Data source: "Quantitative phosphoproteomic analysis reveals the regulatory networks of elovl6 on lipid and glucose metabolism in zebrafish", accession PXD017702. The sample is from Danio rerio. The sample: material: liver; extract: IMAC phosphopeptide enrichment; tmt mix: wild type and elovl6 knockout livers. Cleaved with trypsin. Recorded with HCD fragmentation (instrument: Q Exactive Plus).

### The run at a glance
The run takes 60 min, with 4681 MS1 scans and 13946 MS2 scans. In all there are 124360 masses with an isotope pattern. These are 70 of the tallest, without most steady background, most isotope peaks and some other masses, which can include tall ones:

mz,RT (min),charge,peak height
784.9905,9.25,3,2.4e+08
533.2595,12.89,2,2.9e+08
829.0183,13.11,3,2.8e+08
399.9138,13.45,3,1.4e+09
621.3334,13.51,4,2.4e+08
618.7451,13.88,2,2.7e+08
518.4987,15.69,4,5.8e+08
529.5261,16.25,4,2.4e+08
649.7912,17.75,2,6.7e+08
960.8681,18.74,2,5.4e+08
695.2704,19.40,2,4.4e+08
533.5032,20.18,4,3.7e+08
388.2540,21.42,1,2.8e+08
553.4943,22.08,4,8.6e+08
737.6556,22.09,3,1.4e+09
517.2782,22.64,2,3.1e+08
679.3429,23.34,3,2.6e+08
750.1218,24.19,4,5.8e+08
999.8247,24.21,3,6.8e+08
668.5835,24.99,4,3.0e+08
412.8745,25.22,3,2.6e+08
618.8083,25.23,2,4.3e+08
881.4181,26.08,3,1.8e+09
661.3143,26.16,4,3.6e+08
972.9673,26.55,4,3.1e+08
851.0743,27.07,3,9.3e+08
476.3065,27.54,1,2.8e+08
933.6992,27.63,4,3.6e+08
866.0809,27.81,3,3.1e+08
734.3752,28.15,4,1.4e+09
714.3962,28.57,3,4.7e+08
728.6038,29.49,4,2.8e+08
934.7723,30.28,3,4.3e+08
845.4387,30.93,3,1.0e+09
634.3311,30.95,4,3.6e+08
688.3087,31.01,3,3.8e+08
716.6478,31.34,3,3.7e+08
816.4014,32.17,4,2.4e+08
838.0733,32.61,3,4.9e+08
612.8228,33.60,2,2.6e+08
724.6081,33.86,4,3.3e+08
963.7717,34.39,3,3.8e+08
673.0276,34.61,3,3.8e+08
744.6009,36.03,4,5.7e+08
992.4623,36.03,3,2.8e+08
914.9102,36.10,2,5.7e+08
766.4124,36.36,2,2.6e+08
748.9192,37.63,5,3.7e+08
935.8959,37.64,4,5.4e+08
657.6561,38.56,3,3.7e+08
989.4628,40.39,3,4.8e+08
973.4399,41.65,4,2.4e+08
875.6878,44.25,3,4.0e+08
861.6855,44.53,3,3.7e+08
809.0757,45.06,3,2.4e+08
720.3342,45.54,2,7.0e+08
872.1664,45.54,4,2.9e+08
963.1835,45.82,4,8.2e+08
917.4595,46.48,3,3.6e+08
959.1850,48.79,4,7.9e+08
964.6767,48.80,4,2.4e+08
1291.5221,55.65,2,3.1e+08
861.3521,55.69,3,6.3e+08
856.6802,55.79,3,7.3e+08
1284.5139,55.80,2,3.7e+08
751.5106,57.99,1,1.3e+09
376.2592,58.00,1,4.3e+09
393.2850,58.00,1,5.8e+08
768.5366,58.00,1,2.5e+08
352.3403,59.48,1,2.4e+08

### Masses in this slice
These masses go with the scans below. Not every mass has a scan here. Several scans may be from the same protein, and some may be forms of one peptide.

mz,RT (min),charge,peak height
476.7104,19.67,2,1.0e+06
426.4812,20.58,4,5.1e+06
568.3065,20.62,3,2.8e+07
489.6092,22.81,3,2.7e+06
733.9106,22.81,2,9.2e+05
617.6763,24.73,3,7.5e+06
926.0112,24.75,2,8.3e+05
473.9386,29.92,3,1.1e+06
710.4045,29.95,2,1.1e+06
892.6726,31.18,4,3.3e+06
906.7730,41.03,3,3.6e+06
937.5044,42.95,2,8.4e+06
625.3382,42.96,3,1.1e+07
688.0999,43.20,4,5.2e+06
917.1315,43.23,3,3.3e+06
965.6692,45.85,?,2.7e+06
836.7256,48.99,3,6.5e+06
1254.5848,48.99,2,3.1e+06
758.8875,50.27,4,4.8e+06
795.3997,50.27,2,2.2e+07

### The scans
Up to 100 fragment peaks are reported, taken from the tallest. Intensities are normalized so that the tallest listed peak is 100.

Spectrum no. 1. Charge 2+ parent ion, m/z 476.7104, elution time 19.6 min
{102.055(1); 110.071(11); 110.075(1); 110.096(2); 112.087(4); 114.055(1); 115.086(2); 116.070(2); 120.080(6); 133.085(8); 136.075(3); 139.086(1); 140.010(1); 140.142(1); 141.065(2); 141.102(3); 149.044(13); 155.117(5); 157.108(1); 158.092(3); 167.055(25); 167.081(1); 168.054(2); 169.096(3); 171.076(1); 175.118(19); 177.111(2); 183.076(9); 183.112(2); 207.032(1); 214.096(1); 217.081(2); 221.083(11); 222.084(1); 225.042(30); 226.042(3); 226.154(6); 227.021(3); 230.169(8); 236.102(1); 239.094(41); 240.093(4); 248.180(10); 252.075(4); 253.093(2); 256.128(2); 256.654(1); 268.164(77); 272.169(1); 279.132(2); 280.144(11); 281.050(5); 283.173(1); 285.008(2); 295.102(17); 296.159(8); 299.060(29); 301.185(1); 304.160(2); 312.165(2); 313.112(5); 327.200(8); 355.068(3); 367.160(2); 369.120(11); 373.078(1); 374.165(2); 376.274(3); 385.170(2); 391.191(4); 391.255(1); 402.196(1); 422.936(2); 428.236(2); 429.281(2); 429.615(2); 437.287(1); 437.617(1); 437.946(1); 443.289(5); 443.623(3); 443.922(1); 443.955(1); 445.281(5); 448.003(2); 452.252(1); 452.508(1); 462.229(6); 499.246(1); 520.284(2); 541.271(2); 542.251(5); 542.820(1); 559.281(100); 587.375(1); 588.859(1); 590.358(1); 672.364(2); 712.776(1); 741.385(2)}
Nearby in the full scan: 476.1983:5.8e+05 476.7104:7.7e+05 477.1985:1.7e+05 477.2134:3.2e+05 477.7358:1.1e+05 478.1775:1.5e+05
Marked peaks: E immonium at 102.055, R-NH3 immonium at 112.087, b1 at 114.055, y1-H2O at 157.108, y1-NH3 at 158.092, y1 at 175.118, b2-H3PO4 at 183.076, internal PAS at 256.128, y5^2+ at 280.144, b2 at 281.050, b3-H3PO4 at 296.159, y2 at 304.160, y3-NH3 at 374.165, internal PASE at 385.170, y3 at 391.191, y4 at 462.229, y5-H2O at 541.271, y5-NH3 at 542.251, y5 at 559.281, y6 at 672.364, y7-H3PO4 at 741.385
Peptide matches:
  [Acetyl]-AS[Phospho]LPASER (99%)

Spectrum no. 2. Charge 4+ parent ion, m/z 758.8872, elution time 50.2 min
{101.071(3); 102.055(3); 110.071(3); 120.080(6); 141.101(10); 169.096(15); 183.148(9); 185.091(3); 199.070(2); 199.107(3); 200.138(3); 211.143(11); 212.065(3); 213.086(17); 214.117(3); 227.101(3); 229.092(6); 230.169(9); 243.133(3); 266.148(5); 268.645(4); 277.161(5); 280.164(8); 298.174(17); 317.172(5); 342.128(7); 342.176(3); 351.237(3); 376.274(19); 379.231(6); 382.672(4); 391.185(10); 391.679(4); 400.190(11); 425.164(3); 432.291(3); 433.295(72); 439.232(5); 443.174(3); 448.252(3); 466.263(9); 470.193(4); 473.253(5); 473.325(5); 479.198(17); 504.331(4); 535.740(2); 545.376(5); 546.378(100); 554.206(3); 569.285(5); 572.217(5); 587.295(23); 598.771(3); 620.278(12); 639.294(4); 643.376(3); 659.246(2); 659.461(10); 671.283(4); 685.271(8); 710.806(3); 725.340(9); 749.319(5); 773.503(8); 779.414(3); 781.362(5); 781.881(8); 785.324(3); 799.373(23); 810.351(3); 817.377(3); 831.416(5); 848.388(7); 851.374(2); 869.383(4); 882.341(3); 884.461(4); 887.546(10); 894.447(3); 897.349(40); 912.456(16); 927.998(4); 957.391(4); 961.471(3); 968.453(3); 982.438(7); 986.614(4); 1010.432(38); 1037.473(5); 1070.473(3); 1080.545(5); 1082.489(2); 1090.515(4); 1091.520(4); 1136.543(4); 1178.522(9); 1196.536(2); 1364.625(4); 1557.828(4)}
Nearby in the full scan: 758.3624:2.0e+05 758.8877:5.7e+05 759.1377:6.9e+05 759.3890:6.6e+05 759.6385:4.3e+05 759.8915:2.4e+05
Marked peaks: E immonium at 102.055, internal PA-CO at 141.101, internal PA at 169.096, internal IP-CO at 183.148, internal SP at 185.091, internal PE-CO at 199.107, internal IP at 211.143, internal PD at 213.086, internal VN at 214.117, internal PE at 227.101, internal NN at 229.092, whole tag at 230.169, internal PAP at 266.148, internal PLS-H2O at 280.164, internal PLS at 298.174, internal PED at 342.128, internal NNI at 342.176, y1 at 376.274, internal IPAP at 379.231, y2 at 433.295, internal PEDT at 443.174, internal PAPLS at 466.263, b3-H3PO4 at 473.253, y3 at 546.378, internal PEDTE at 572.217, b4-H3PO4 at 587.295, internal PLSPED at 639.294, y4 at 659.461, internal PEDTEV at 671.283, b4 at 685.271, y5 at 773.503, y12^2+ at 779.414, b6-H3PO4 at 799.373, y6 at 887.546, b6 at 897.349, b7-H3PO4 at 912.456, y15^2+ at 927.998, a7 at 982.438, y7 at 986.614, b7 at 1010.432, b9-H3PO4 at 1080.545, b9 at 1178.522, y12 at 1557.828
Peptide matches:
  [TMT6plex]-SSS[Phospho]NPDIPAPLSPEDTEVNNILGK[TMT6plex] (45%)
  [TMT6plex]-SS[Phospho]SNPDIPAPLSPEDTEVNNILGK[TMT6plex] (40%)
  [TMT6plex]-S[Phospho]SSNPDIPAPLSPEDTEVNNILGK[TMT6plex] (10%)

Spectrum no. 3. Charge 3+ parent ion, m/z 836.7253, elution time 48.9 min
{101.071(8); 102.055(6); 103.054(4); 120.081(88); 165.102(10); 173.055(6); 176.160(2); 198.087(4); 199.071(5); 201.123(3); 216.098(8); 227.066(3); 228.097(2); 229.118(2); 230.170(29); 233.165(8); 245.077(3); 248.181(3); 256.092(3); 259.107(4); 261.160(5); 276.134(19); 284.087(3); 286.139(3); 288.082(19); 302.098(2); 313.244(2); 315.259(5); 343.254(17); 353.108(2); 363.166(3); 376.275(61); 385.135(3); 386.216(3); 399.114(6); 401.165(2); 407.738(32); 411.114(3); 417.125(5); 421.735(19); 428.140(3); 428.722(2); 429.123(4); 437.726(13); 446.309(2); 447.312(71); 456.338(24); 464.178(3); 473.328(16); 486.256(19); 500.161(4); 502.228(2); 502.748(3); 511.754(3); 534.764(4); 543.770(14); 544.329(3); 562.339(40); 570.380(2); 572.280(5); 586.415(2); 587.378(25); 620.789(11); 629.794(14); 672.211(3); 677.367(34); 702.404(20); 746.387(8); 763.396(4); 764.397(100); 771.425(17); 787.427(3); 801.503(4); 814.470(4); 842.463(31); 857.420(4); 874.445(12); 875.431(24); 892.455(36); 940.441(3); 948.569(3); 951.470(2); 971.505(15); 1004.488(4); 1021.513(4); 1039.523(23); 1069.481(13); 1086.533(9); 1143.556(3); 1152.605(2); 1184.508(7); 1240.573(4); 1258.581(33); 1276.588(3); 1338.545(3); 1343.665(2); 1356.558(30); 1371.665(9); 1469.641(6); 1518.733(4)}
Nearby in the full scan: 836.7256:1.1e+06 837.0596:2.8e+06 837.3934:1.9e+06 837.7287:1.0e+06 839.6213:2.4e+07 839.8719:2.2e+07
Marked peaks: Q immonium at 101.071, E immonium at 102.055, F immonium at 120.081, internal DG at 173.055, internal QS-H2O at 198.087, internal DL-CO at 201.123, internal QS at 216.098, internal ED-H2O at 227.066, internal DL at 229.118, whole tag at 230.170, internal LF-CO at 233.165, internal ED at 245.077, internal LF at 261.160, internal FQ at 276.134, internal EDG-H2O at 284.087, internal GDL at 286.139, internal DGD at 288.082, internal EDG at 302.098, a1 at 315.259, b1 at 343.254, internal FQS at 363.166, y1 at 376.275, internal DGDL at 401.165, internal EDGD at 417.125, y6-H2O^2+ at 437.726, y2 at 447.312, b2 at 456.338, y7-NH3^2+ at 511.754, y3-H2O at 544.329, y3 at 562.339, b3 at 587.378, y4 at 677.367, b4 at 702.404, y5-H2O at 746.387, y5 at 764.397, b5-H3PO4 at 771.425, b6-H3PO4 at 842.463, y6-H2O at 874.445, y6-NH3 at 875.431, y6 at 892.455, b6 at 940.441, b7-H3PO4 at 971.505, y7-H2O at 1021.513, y7 at 1039.523, b7 at 1069.481, b8-H3PO4 at 1086.533, b9-H3PO4 at 1143.556, y8 at 1152.605, b8 at 1184.508, b10-H3PO4 at 1258.581, b10-H2O at 1338.545, b10 at 1356.558, b11-H3PO4 at 1371.665, b11 at 1469.641, b12-H3PO4 at 1518.733
Peptide matches:
  [TMT6plex]-ILMDS[Phospho]AEDGDLFQSDDAK[TMT6plex] (99%)

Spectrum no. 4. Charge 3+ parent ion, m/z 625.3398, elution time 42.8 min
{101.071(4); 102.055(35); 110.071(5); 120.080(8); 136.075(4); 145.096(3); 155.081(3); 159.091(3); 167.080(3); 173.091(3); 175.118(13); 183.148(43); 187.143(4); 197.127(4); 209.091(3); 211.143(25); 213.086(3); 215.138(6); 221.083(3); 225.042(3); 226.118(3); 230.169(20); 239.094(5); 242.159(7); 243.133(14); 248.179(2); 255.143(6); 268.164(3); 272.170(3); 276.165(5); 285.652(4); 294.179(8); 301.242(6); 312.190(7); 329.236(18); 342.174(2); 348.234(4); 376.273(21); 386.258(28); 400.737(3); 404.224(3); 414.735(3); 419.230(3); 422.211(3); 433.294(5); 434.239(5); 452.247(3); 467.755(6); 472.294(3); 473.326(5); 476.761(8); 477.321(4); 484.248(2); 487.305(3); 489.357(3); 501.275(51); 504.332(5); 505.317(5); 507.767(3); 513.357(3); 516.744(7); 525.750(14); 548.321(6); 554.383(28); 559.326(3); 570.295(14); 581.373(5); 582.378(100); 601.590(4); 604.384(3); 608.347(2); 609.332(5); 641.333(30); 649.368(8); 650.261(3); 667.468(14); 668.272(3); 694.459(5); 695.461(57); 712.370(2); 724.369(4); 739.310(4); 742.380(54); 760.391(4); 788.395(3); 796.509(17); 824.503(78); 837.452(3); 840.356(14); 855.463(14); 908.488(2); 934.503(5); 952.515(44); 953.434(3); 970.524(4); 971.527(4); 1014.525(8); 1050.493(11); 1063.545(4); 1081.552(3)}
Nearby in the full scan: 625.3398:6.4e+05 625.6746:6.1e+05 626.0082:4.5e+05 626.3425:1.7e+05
Marked peaks: Q immonium at 101.071, E immonium at 102.055, internal TA-CO at 145.096, internal GP at 155.081, internal TA at 173.091, y1 at 175.118, internal PL-CO at 183.148, internal LT-CO at 187.143, internal PV at 197.127, internal PL at 211.143, internal LT at 215.138, internal PQ at 226.118, whole tag at 230.169, internal LE at 243.133, y2 at 276.165, y5-H3PO4^2+ at 285.652, internal PLT-H2O at 294.179, a1 at 301.242, internal PLT at 312.190, b1 at 329.236, b2 at 386.258, y3 at 404.224, y9-H3PO4^2+ at 476.761, y4-NH3 at 484.248, y4 at 501.275, y9-H2O^2+ at 516.744, y9^2+ at 525.750, a4 at 554.383, y5-H3PO4 at 570.295, b4 at 582.378, y6-H3PO4 at 641.333, y5-H2O at 650.261, a5 at 667.468, y5 at 668.272, b5 at 695.461, y6 at 739.310, y7-H3PO4 at 742.380, a6 at 796.509, b6 at 824.503, y7 at 840.356, y8-H3PO4 at 855.463, y9-H3PO4 at 952.515, y8 at 953.434, y9 at 1050.493, y10-H3PO4 at 1081.552
Peptide matches:
  [TMT6plex]-VGPVLEPLTAS[Phospho]PQTR (99%)

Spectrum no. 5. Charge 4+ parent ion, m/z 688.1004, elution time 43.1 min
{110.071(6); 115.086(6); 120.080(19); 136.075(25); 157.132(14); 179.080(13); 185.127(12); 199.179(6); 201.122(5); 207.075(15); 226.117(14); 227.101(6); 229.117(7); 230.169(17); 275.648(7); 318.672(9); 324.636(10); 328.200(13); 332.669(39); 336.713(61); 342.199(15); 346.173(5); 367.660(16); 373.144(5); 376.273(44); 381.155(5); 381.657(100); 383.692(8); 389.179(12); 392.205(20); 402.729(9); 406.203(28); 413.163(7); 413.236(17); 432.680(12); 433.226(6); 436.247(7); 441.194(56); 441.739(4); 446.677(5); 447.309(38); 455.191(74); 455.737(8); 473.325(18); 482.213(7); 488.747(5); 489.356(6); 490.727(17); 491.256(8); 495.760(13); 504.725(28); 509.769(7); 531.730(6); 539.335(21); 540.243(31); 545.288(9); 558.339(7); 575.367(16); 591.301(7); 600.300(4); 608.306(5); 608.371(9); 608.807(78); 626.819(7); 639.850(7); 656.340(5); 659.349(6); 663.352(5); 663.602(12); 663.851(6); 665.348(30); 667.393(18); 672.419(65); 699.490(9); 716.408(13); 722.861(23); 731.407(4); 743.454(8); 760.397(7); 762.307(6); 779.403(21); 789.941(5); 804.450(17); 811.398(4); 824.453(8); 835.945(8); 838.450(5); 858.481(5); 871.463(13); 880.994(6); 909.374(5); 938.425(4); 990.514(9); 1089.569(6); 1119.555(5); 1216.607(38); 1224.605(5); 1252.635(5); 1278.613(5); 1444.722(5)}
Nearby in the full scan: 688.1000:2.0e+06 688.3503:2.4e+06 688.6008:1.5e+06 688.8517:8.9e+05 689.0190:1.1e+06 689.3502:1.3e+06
Marked peaks: H immonium at 110.071, F immonium at 120.080, Y immonium at 136.075, internal AI-CO at 157.132, internal AI at 185.127, internal ID-CO at 201.122, internal PE at 227.101, internal ID at 229.117, whole tag at 230.169, b3-H3PO4^2+ at 275.648, b3^2+ at 324.636, b4-H3PO4^2+ at 332.669, internal IID at 342.199, b4-NH3^2+ at 373.144, y1 at 376.273, b4^2+ at 381.657, y4^2+ at 402.729, y8^3+ at 406.203, internal PEGE at 413.163, internal AIID at 413.236, b2-H3PO4 at 436.247, b5-NH3^2+ at 446.677, b5^2+ at 455.191, b6-H3PO4^2+ at 455.737, b7-H3PO4^2+ at 491.256, y6^2+ at 495.760, b6^2+ at 504.725, b7-NH3^2+ at 531.730, y2 at 539.335, b7^2+ at 540.243, y8-NH3^2+ at 600.300, y8^2+ at 608.807, y9-H2O^2+ at 656.340, y15^3+ at 663.352, precursor-H3PO4^4+ at 663.602, precursor-H3PO4^4+ isotope at 663.851, y9^2+ at 665.348, y3 at 667.393, y10^2+ at 722.861, b4 at 762.307, y11^2+ at 779.403, y4 at 804.450, b5-H3PO4 at 811.398, y12^2+ at 835.945, y13^2+ at 871.463, b5 at 909.374, y6 at 990.514, y7 at 1119.555, y8 at 1216.607, y10 at 1444.722
Peptide matches:
  [TMT6plex]-S[Phospho]HNNFVAIIDLPEGEHQYK[TMT6plex] (99%)

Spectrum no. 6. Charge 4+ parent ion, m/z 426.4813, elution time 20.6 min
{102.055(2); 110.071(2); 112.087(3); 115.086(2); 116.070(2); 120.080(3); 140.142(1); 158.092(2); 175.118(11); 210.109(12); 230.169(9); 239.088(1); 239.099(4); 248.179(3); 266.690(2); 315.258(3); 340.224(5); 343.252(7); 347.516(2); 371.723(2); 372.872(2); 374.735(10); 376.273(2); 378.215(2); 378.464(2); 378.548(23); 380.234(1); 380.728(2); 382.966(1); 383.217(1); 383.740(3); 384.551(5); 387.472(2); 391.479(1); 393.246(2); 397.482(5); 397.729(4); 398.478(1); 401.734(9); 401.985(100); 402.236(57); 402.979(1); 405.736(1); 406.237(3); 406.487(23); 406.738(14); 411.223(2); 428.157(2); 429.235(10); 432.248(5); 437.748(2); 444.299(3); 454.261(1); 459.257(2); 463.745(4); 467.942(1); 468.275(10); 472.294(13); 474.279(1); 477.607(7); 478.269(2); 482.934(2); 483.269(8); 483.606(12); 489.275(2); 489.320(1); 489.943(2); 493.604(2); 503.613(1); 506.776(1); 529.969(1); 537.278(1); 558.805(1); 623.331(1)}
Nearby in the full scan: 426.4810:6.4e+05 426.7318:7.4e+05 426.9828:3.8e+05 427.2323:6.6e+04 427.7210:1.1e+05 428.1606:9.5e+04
Marked peaks: E immonium at 102.055, R-NH3 immonium at 112.087, F immonium at 120.080, y1-NH3 at 158.092, y1 at 175.118, whole tag at 230.169, y2^2+ at 266.690, a1 at 315.258, y3^2+ at 340.224, b1 at 343.252, b4^2+ at 371.723, y4-H3PO4^2+ at 374.735, precursor-H3PO4^4+ at 401.985, precursor-H3PO4^4+ isotope at 402.236, b5^2+ at 429.235, y5-H3PO4^2+ at 432.248, a2 at 444.299, b6-H3PO4^2+ at 463.745, b2 at 472.294, b7-H3PO4^2+ at 537.278
Peptide matches:
  [TMT6plex]-IENRDS[Phospho]FK[TMT6plex]R (99%)

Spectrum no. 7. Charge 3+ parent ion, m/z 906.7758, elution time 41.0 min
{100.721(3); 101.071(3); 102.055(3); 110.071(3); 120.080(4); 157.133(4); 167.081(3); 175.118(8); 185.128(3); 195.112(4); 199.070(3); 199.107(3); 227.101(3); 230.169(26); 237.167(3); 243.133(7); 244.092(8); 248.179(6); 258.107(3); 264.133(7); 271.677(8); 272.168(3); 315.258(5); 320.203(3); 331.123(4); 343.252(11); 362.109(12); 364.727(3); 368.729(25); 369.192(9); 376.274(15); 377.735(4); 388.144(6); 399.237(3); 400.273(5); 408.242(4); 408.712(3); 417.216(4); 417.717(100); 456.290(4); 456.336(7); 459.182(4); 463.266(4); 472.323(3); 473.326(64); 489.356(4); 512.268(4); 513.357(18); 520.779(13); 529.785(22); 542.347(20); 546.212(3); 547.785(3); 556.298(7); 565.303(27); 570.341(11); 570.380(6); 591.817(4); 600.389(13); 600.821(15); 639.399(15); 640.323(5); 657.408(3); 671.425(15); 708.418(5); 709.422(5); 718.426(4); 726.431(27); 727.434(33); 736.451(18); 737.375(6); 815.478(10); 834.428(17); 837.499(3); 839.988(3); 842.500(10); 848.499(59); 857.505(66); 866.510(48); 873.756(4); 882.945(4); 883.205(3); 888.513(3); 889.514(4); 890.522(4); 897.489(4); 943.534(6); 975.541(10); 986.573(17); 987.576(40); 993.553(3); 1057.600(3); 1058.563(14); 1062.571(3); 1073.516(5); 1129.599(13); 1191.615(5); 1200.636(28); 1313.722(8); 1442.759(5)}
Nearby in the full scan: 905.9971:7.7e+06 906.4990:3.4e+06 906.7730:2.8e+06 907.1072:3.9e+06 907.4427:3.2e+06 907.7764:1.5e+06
Marked peaks: Q immonium at 101.071, E immonium at 102.055, whole tag at 230.169, y2^2+ at 237.167, internal DAA at 258.107, y3-H3PO4^2+ at 271.677, y4-H3PO4^2+ at 320.203, internal SQD at 331.123, internal PPS[Phospho] at 362.109, y5-H3PO4^2+ at 368.729, y4^2+ at 369.192, y1 at 376.274, internal GSQD at 388.144, b2 at 400.273, y5-H2O^2+ at 408.712, y5^2+ at 417.717, y2 at 473.326, b3 at 513.357, y3-H3PO4 at 542.347, b4 at 600.389, y4-H3PO4 at 639.399, y3 at 640.323, b5 at 671.425, y5-H3PO4 at 736.451, y4 at 737.375, b7 at 815.478, y5 at 834.428, y6-H3PO4 at 837.499, b8 at 943.534, b9 at 1058.563, b10 at 1129.599, b11 at 1200.636, b12 at 1313.722, b13 at 1442.759
Peptide matches:
  [TMT6plex]-GLLSAGSQDAAIESS[Phospho]STPPS[Phospho]PK[TMT6plex] (35%)
  [TMT6plex]-GLLSAGSQDAAIESSS[Phospho]TPPS[Phospho]PK[TMT6plex] (30%)
  [TMT6plex]-GLLSAGSQDAAIES[Phospho]SSTPPS[Phospho]PK[TMT6plex] (30%)

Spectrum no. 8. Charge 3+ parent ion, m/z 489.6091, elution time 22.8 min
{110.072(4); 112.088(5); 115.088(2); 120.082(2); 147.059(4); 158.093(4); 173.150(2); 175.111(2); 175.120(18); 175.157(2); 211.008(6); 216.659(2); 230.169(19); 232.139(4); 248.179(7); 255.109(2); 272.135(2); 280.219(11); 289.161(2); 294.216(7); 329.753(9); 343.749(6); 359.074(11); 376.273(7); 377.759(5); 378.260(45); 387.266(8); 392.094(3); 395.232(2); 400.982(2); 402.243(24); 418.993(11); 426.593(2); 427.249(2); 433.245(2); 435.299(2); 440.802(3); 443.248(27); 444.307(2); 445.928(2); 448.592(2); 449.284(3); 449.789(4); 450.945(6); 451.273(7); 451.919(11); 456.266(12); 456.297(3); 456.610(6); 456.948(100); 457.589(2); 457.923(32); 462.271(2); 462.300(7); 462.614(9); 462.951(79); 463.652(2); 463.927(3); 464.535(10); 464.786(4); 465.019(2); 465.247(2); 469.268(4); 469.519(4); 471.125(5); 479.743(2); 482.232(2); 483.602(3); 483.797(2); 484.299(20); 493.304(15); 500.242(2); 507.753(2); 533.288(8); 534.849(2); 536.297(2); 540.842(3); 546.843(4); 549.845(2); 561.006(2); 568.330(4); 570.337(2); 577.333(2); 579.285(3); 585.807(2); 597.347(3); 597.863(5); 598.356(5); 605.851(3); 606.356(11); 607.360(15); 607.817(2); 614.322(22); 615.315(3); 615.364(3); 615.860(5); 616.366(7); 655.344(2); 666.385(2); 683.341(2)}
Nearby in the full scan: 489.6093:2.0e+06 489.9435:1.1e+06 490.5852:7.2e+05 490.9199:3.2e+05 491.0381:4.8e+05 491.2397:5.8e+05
Marked peaks: y1-NH3 at 158.093, y1 at 175.120, whole tag at 230.169, y2-NH3 at 272.135, y2 at 289.161, b1^2+ at 294.216, b2^2+ at 343.749, b3-H3PO4^2+ at 378.260, y3 at 402.243, b3^2+ at 427.249, precursor-H3PO4^3+ at 456.948, precursor-H2O^3+ at 483.602, b5-H3PO4^2+ at 484.299, y4-NH3 at 500.242, b5^2+ at 533.288, b6-H3PO4^2+ at 540.842, b7-H3PO4^2+ at 597.863, y5 at 614.322, y6-H3PO4 at 683.341
Peptide matches:
  [TMT6plex]-K[TMT6plex]VS[Phospho]PDLNR (99%)

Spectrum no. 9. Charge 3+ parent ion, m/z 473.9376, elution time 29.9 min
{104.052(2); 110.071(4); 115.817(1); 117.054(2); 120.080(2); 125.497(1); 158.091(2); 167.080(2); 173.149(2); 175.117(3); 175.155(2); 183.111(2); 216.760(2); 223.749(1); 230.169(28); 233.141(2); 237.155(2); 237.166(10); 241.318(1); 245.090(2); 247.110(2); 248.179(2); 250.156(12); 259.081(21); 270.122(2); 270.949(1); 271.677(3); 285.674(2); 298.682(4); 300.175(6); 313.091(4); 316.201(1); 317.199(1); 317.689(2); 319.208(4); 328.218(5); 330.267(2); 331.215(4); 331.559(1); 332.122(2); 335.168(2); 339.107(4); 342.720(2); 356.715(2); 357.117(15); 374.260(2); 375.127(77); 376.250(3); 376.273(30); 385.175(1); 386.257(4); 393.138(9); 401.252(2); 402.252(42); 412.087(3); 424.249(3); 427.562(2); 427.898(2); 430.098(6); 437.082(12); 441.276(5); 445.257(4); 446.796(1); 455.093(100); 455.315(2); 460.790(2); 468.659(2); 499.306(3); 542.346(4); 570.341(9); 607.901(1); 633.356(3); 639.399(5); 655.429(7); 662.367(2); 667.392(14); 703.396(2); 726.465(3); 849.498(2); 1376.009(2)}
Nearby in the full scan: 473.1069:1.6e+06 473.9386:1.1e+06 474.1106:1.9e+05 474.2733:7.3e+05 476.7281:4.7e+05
Marked peaks: whole tag at 230.169, y2^2+ at 237.166, y3-H3PO4^2+ at 271.677, y4-H3PO4^2+ at 328.218, b1 at 331.215, a2 at 374.260, y1 at 376.273, b2 at 402.252, precursor-H3PO4^3+ at 441.276, y2-H2O at 455.315, y7-H3PO4^2+ at 460.790, b3 at 499.306, y3-H3PO4 at 542.346, a5 at 639.399, y4-H3PO4 at 655.429, b5 at 667.392, y5-H3PO4 at 726.465, b7-H3PO4 at 849.498
Peptide matches:
  [TMT6plex]-TAPPALS[Phospho]PK[TMT6plex] (99%)

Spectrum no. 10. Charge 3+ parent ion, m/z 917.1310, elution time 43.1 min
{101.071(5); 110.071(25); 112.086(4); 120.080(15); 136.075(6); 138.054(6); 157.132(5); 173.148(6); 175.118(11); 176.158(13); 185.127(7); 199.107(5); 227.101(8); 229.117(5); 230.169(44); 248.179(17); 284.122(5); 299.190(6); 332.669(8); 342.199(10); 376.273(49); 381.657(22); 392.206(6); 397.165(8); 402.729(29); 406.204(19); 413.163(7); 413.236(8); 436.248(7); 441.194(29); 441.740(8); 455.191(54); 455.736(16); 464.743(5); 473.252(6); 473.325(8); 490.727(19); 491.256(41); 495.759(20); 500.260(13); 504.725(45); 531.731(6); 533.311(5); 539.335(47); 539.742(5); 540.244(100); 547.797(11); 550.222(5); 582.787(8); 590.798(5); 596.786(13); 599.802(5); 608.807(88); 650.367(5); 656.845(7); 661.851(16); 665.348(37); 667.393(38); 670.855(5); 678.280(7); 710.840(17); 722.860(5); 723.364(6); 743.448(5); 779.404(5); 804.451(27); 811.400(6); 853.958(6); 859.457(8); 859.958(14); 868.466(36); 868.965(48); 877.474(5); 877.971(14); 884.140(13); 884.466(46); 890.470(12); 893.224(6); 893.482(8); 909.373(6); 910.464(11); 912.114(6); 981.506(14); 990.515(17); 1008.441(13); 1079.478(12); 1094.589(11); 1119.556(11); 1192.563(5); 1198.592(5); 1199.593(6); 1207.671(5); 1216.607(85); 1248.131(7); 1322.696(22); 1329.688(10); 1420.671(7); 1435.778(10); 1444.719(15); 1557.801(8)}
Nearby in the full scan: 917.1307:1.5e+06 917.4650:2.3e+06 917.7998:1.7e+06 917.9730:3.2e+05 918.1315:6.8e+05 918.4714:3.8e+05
Same neutral mass as scan 5, at another charge and at about the same time. Shared peaks include that scan's y6^2+, y7, y8, y8^2+, y9^2+, y10, y10^2+ and y11^2+.
Marked peaks: Q immonium at 101.071, H immonium at 110.071, F immonium at 120.080, Y immonium at 136.075, internal AI-CO at 157.132, internal AI at 185.127, internal PE-CO at 199.107, internal PE at 227.101, internal ID at 229.117, whole tag at 230.169, internal PEG at 284.122, b4-H3PO4^2+ at 332.669, internal IID at 342.199, y1 at 376.273, b4^2+ at 381.657, b1 at 397.165, y4^2+ at 402.729, b5-H3PO4^2+ at 406.204, internal PEGE at 413.163, internal AIID at 413.236, b2-H3PO4 at 436.248, b5^2+ at 455.191, b6-H3PO4^2+ at 455.736, b7-H3PO4^2+ at 491.256, y6^2+ at 495.759, b6^2+ at 504.725, b7-NH3^2+ at 531.731, y2 at 539.335, b7^2+ at 540.244, b8-H3PO4^2+ at 547.797, internal PEGEH at 550.222, b8^2+ at 596.786, y8-H2O^2+ at 599.802, y8^2+ at 608.807, y3-NH3 at 650.367, b10-H3PO4^2+ at 661.851, y9^2+ at 665.348, y3 at 667.393, internal PEGEHQ at 678.280, b10^2+ at 710.840, y10^2+ at 722.860, y10^2+ isotope at 723.364, y11^2+ at 779.404, y4 at 804.451, b5-H3PO4 at 811.400, b14-H3PO4^2+ at 859.958, precursor-H3PO4^3+ at 884.466, b5 at 909.373, b6-H3PO4 at 910.464, b7-H3PO4 at 981.506, y6 at 990.515, b6 at 1008.441, b7 at 1079.478, b8-H3PO4 at 1094.589, y7 at 1119.556, b8 at 1192.563, y8-H2O at 1198.592, y8-H2O isotope at 1199.593, b9-H3PO4 at 1207.671, y8 at 1216.607, b10-H3PO4 at 1322.696, y9 at 1329.688, b10 at 1420.671, b11-H3PO4 at 1435.778, y10 at 1444.719, y11 at 1557.801
Peptide matches:
  [TMT6plex]-S[Phospho]HNNFVAIIDLPEGEHQYK[TMT6plex] (99%)

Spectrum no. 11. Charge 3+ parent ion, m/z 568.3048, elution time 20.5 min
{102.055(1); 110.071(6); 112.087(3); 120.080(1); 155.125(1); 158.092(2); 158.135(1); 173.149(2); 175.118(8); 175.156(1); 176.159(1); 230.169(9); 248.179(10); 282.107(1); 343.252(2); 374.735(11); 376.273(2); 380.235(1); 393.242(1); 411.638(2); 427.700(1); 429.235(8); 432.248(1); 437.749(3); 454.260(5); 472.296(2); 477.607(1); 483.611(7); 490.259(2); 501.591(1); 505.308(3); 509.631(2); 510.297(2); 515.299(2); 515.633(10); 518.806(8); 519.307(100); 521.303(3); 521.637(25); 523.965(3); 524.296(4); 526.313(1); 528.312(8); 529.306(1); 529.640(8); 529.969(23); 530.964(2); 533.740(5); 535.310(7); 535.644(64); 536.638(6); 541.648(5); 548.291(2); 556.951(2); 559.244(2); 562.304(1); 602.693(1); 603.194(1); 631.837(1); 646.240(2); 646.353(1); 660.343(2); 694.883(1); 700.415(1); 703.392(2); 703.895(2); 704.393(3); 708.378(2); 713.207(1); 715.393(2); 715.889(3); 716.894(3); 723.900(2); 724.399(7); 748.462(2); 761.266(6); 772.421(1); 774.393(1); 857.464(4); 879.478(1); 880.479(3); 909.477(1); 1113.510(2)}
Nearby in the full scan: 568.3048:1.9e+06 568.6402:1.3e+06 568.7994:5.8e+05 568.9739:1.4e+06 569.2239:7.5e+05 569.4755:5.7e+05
The same neutral mass as scan 6, at another charge and at about the same time. Recurring here: scan 6's b1, b2, b5^2+ and y1.
Marked peaks: E immonium at 102.055, R-NH3 immonium at 112.087, F immonium at 120.080, y1-NH3 at 158.092, y1 at 175.118, whole tag at 230.169, b1 at 343.252, y4-H3PO4^2+ at 374.735, b5^2+ at 429.235, y5-H3PO4^2+ at 432.248, b2 at 472.296, y6-H3PO4^2+ at 510.297, precursor-H3PO4^3+ at 535.644, precursor-H2O^3+ at 562.304, y8-H3PO4^2+ at 631.837, y4-H3PO4 at 748.462, b5 at 857.464
Peptide matches:
  [TMT6plex]-IENRDS[Phospho]FK[TMT6plex]R (99%)

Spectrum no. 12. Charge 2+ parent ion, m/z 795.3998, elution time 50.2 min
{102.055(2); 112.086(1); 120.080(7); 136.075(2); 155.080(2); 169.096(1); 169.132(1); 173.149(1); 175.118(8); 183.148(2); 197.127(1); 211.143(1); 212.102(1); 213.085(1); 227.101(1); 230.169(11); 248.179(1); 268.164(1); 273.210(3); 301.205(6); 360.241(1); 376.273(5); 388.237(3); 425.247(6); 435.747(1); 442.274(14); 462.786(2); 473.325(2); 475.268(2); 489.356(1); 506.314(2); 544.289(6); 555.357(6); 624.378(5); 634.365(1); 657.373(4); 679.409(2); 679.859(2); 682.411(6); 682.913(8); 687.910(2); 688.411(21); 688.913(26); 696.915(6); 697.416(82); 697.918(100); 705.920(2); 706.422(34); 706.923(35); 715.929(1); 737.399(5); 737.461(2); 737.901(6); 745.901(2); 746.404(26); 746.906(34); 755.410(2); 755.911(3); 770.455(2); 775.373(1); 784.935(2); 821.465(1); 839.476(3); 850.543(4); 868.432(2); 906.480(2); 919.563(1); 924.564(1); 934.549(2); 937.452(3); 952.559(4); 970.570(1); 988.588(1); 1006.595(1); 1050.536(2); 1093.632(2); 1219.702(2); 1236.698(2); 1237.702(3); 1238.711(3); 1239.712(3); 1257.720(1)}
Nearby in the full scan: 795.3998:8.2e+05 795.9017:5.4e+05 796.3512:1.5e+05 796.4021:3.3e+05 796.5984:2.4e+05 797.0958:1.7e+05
Marked peaks: R-NH3 immonium at 112.086, y1 at 175.118, whole tag at 230.169, a1 at 273.210, b1 at 301.205, a2 at 360.241, b2 at 388.237, y4-NH3 at 425.247, y4 at 442.274, b3 at 475.268, b4-H3PO4 at 544.289, y5 at 555.357, y6-H3PO4 at 624.378, b5-H3PO4 at 657.373, y7-H3PO4 at 737.461, precursor-H3PO4^2+ at 746.404, precursor-H3PO4^2+ isotope at 746.906, b6-H3PO4 at 770.455, y8-H3PO4 at 850.543, b6 at 868.432, b7-H3PO4 at 937.452, b8-H3PO4 at 1050.536
Peptide matches:
  [TMT6plex]-ASSS[Phospho]LLS[Phospho]LPGLR (95%)
  [TMT6plex]-ASS[Phospho]SLLS[Phospho]LPGLR (5%)

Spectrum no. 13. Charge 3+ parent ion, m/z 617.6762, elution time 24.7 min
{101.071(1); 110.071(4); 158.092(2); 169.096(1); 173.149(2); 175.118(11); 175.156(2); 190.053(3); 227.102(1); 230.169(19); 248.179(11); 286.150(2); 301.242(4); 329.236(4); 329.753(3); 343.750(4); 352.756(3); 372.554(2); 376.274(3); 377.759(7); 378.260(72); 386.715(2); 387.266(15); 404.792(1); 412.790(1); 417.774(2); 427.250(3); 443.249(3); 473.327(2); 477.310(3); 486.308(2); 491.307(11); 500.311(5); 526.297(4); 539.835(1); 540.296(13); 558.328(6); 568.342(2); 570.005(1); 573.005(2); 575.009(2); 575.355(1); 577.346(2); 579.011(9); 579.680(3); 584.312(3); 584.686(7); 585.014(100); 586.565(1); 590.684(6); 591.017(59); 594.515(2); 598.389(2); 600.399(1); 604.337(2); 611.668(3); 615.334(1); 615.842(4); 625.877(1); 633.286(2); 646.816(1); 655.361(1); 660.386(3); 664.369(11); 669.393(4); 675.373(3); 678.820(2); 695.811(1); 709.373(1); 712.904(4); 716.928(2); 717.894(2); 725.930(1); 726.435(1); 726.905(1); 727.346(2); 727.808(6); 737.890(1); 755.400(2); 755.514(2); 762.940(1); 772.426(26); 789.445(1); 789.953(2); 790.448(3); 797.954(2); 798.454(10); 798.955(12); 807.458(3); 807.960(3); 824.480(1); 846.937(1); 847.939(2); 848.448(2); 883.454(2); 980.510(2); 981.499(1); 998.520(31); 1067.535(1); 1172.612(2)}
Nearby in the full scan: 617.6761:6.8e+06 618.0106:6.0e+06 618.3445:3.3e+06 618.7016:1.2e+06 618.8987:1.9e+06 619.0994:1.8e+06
Marked peaks: Q immonium at 101.071, y1-NH3 at 158.092, internal PA at 169.096, y1 at 175.118, internal PE at 227.102, whole tag at 230.169, y2-NH3 at 286.150, a1 at 301.242, b1 at 329.236, b2^2+ at 343.750, b3-H3PO4^2+ at 378.260, y7^2+ at 386.715, b3^2+ at 427.250, b5-H3PO4^2+ at 491.307, b6-H3PO4^2+ at 539.835, b5^2+ at 540.296, b7-H3PO4^2+ at 575.355, precursor-H3PO4^3+ at 585.014, y5 at 604.337, precursor-H2O^3+ at 611.668, b7-H2O^2+ at 615.334, b8-H3PO4^2+ at 625.877, b9-H3PO4^2+ at 669.393, y6 at 675.373, b9-H2O^2+ at 709.373, y11-H3PO4^2+ at 712.904, b10-H3PO4^2+ at 725.930, b10-H3PO4^2+ isotope at 726.435, y7-NH3 at 755.400, b3-H3PO4 at 755.514, y7 at 772.426, y8-H2O at 883.454, y9-H2O at 980.510, y9-NH3 at 981.499, y9 at 998.520, y10-H3PO4 at 1067.535
Peptide matches:
  [TMT6plex]-VK[TMT6plex]S[Phospho]PEPATSLQR (99%)

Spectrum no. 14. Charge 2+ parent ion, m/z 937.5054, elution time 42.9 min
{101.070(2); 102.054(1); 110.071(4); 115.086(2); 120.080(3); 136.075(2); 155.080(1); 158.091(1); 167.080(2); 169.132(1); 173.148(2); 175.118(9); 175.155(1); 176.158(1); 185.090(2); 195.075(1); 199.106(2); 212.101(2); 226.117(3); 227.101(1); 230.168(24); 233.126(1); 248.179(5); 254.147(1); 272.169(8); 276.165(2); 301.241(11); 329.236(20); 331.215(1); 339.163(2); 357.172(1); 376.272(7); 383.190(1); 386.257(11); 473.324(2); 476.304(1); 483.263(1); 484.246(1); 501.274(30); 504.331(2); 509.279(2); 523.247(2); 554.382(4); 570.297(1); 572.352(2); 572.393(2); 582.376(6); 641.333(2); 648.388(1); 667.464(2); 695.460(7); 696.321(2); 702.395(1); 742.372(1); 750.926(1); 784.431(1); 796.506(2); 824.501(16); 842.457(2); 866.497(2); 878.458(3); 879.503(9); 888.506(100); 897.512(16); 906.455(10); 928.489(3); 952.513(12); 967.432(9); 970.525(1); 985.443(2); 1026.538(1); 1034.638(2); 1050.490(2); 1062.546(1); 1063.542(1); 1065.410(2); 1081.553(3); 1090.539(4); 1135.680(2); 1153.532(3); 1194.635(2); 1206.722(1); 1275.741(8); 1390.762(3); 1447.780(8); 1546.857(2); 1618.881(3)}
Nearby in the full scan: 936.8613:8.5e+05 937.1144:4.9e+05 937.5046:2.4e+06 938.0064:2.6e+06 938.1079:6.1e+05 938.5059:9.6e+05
Same neutral mass as scan 4, at another charge and at about the same time. The peaks in common include scan 4's b2, b4, b5, b6, y1, y2, y4 and y9.
Marked peaks: Q immonium at 101.070, E immonium at 102.054, internal GP at 155.080, y1-NH3 at 158.091, y1 at 175.118, internal EP-CO at 199.106, internal PQ at 226.117, internal EP at 227.101, whole tag at 230.168, internal GPV at 254.147, y2 at 276.165, a1 at 301.241, b1 at 329.236, b2 at 386.257, y4-H2O at 483.263, y4-NH3 at 484.246, y4 at 501.274, a4 at 554.382, y5-H3PO4 at 570.297, b4 at 582.376, y6-H3PO4 at 641.333, a5 at 667.464, b5 at 695.460, y7-H3PO4 at 742.372, a6 at 796.506, b6 at 824.501, precursor-H3PO4^2+ at 888.506, precursor-H2O^2+ at 928.489, y9-H3PO4 at 952.513, b8 at 1034.638, y9 at 1050.490, y10-H3PO4 at 1081.553, b9 at 1135.680, y11-H3PO4 at 1194.635, b10 at 1206.722, b11-H3PO4 at 1275.741, y13-H3PO4 at 1390.762, y14-H3PO4 at 1447.780
Peptide matches:
  [TMT6plex]-VGPVLEPLTAS[Phospho]PQTR (99%)

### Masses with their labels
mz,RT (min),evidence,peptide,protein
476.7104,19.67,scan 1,[Acetyl]-AS[Phospho]LPASER,dock8
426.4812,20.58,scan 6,[TMT6plex]-IENRDS[Phospho]FK[TMT6plex]R,dock8
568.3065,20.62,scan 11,[TMT6plex]-IENRDS[Phospho]FK[TMT6plex]R,dock8
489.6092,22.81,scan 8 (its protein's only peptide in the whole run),[TMT6plex]-K[TMT6plex]VS[Phospho]PDLNR,sh3pxd2a (rests on one peptide)
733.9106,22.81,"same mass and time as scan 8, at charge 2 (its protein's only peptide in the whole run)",[TMT6plex]-K[TMT6plex]VS[Phospho]PDLNR,sh3pxd2a (rests on one peptide)
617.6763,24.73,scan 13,[TMT6plex]-VK[TMT6plex]S[Phospho]PEPATSLQR,ttn.2
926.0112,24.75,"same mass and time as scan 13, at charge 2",[TMT6plex]-VK[TMT6plex]S[Phospho]PEPATSLQR,ttn.2
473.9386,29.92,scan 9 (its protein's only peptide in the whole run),[TMT6plex]-TAPPALS[Phospho]PK[TMT6plex],zfpm1 (rests on one peptide)
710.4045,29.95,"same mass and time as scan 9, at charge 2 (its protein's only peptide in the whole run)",[TMT6plex]-TAPPALS[Phospho]PK[TMT6plex],zfpm1 (rests on one peptide)
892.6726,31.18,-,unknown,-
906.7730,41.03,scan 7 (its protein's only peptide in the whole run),[TMT6plex]-GLLSAGSQDAAIESS[Phospho]STPPS[Phospho]PK[TMT6plex] (site uncertain),tmem184c (rests on one peptide)
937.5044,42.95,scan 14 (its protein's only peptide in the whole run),[TMT6plex]-VGPVLEPLTAS[Phospho]PQTR,brd4 (rests on one peptide)
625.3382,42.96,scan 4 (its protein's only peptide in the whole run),[TMT6plex]-VGPVLEPLTAS[Phospho]PQTR,brd4 (rests on one peptide)
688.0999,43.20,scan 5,[TMT6plex]-S[Phospho]HNNFVAIIDLPEGEHQYK[TMT6plex],prkab1b
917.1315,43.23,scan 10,[TMT6plex]-S[Phospho]HNNFVAIIDLPEGEHQYK[TMT6plex],prkab1b
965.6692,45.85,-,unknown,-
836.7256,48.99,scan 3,[TMT6plex]-ILMDS[Phospho]AEDGDLFQSDDAK[TMT6plex],prkab1b
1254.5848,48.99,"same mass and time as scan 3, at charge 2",[TMT6plex]-ILMDS[Phospho]AEDGDLFQSDDAK[TMT6plex],prkab1b
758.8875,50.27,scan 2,[TMT6plex]-SSS[Phospho]NPDIPAPLSPEDTEVNNILGK[TMT6plex] (site uncertain),dock8
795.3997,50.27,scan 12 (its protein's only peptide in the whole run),[TMT6plex]-ASSS[Phospho]LLS[Phospho]LPGLR (site uncertain),tbc1d10b (rests on one peptide)

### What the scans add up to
- Scans 1, 2, 6 and 11: 3 peptides of Dedicator of cytokinesis 8 (dock8, F1QJ79). These scans cover residues 2-9, 895-918 and 2071-2079 of its 2090 residues.
- Scans 3, 5 and 10: 2 peptides of 5'-AMP-activated protein kinase subunit beta-1b isoform X1 (prkab1b, A0AC58G692). These scans cover residues 63-80 and 131-149 of its 293 residues.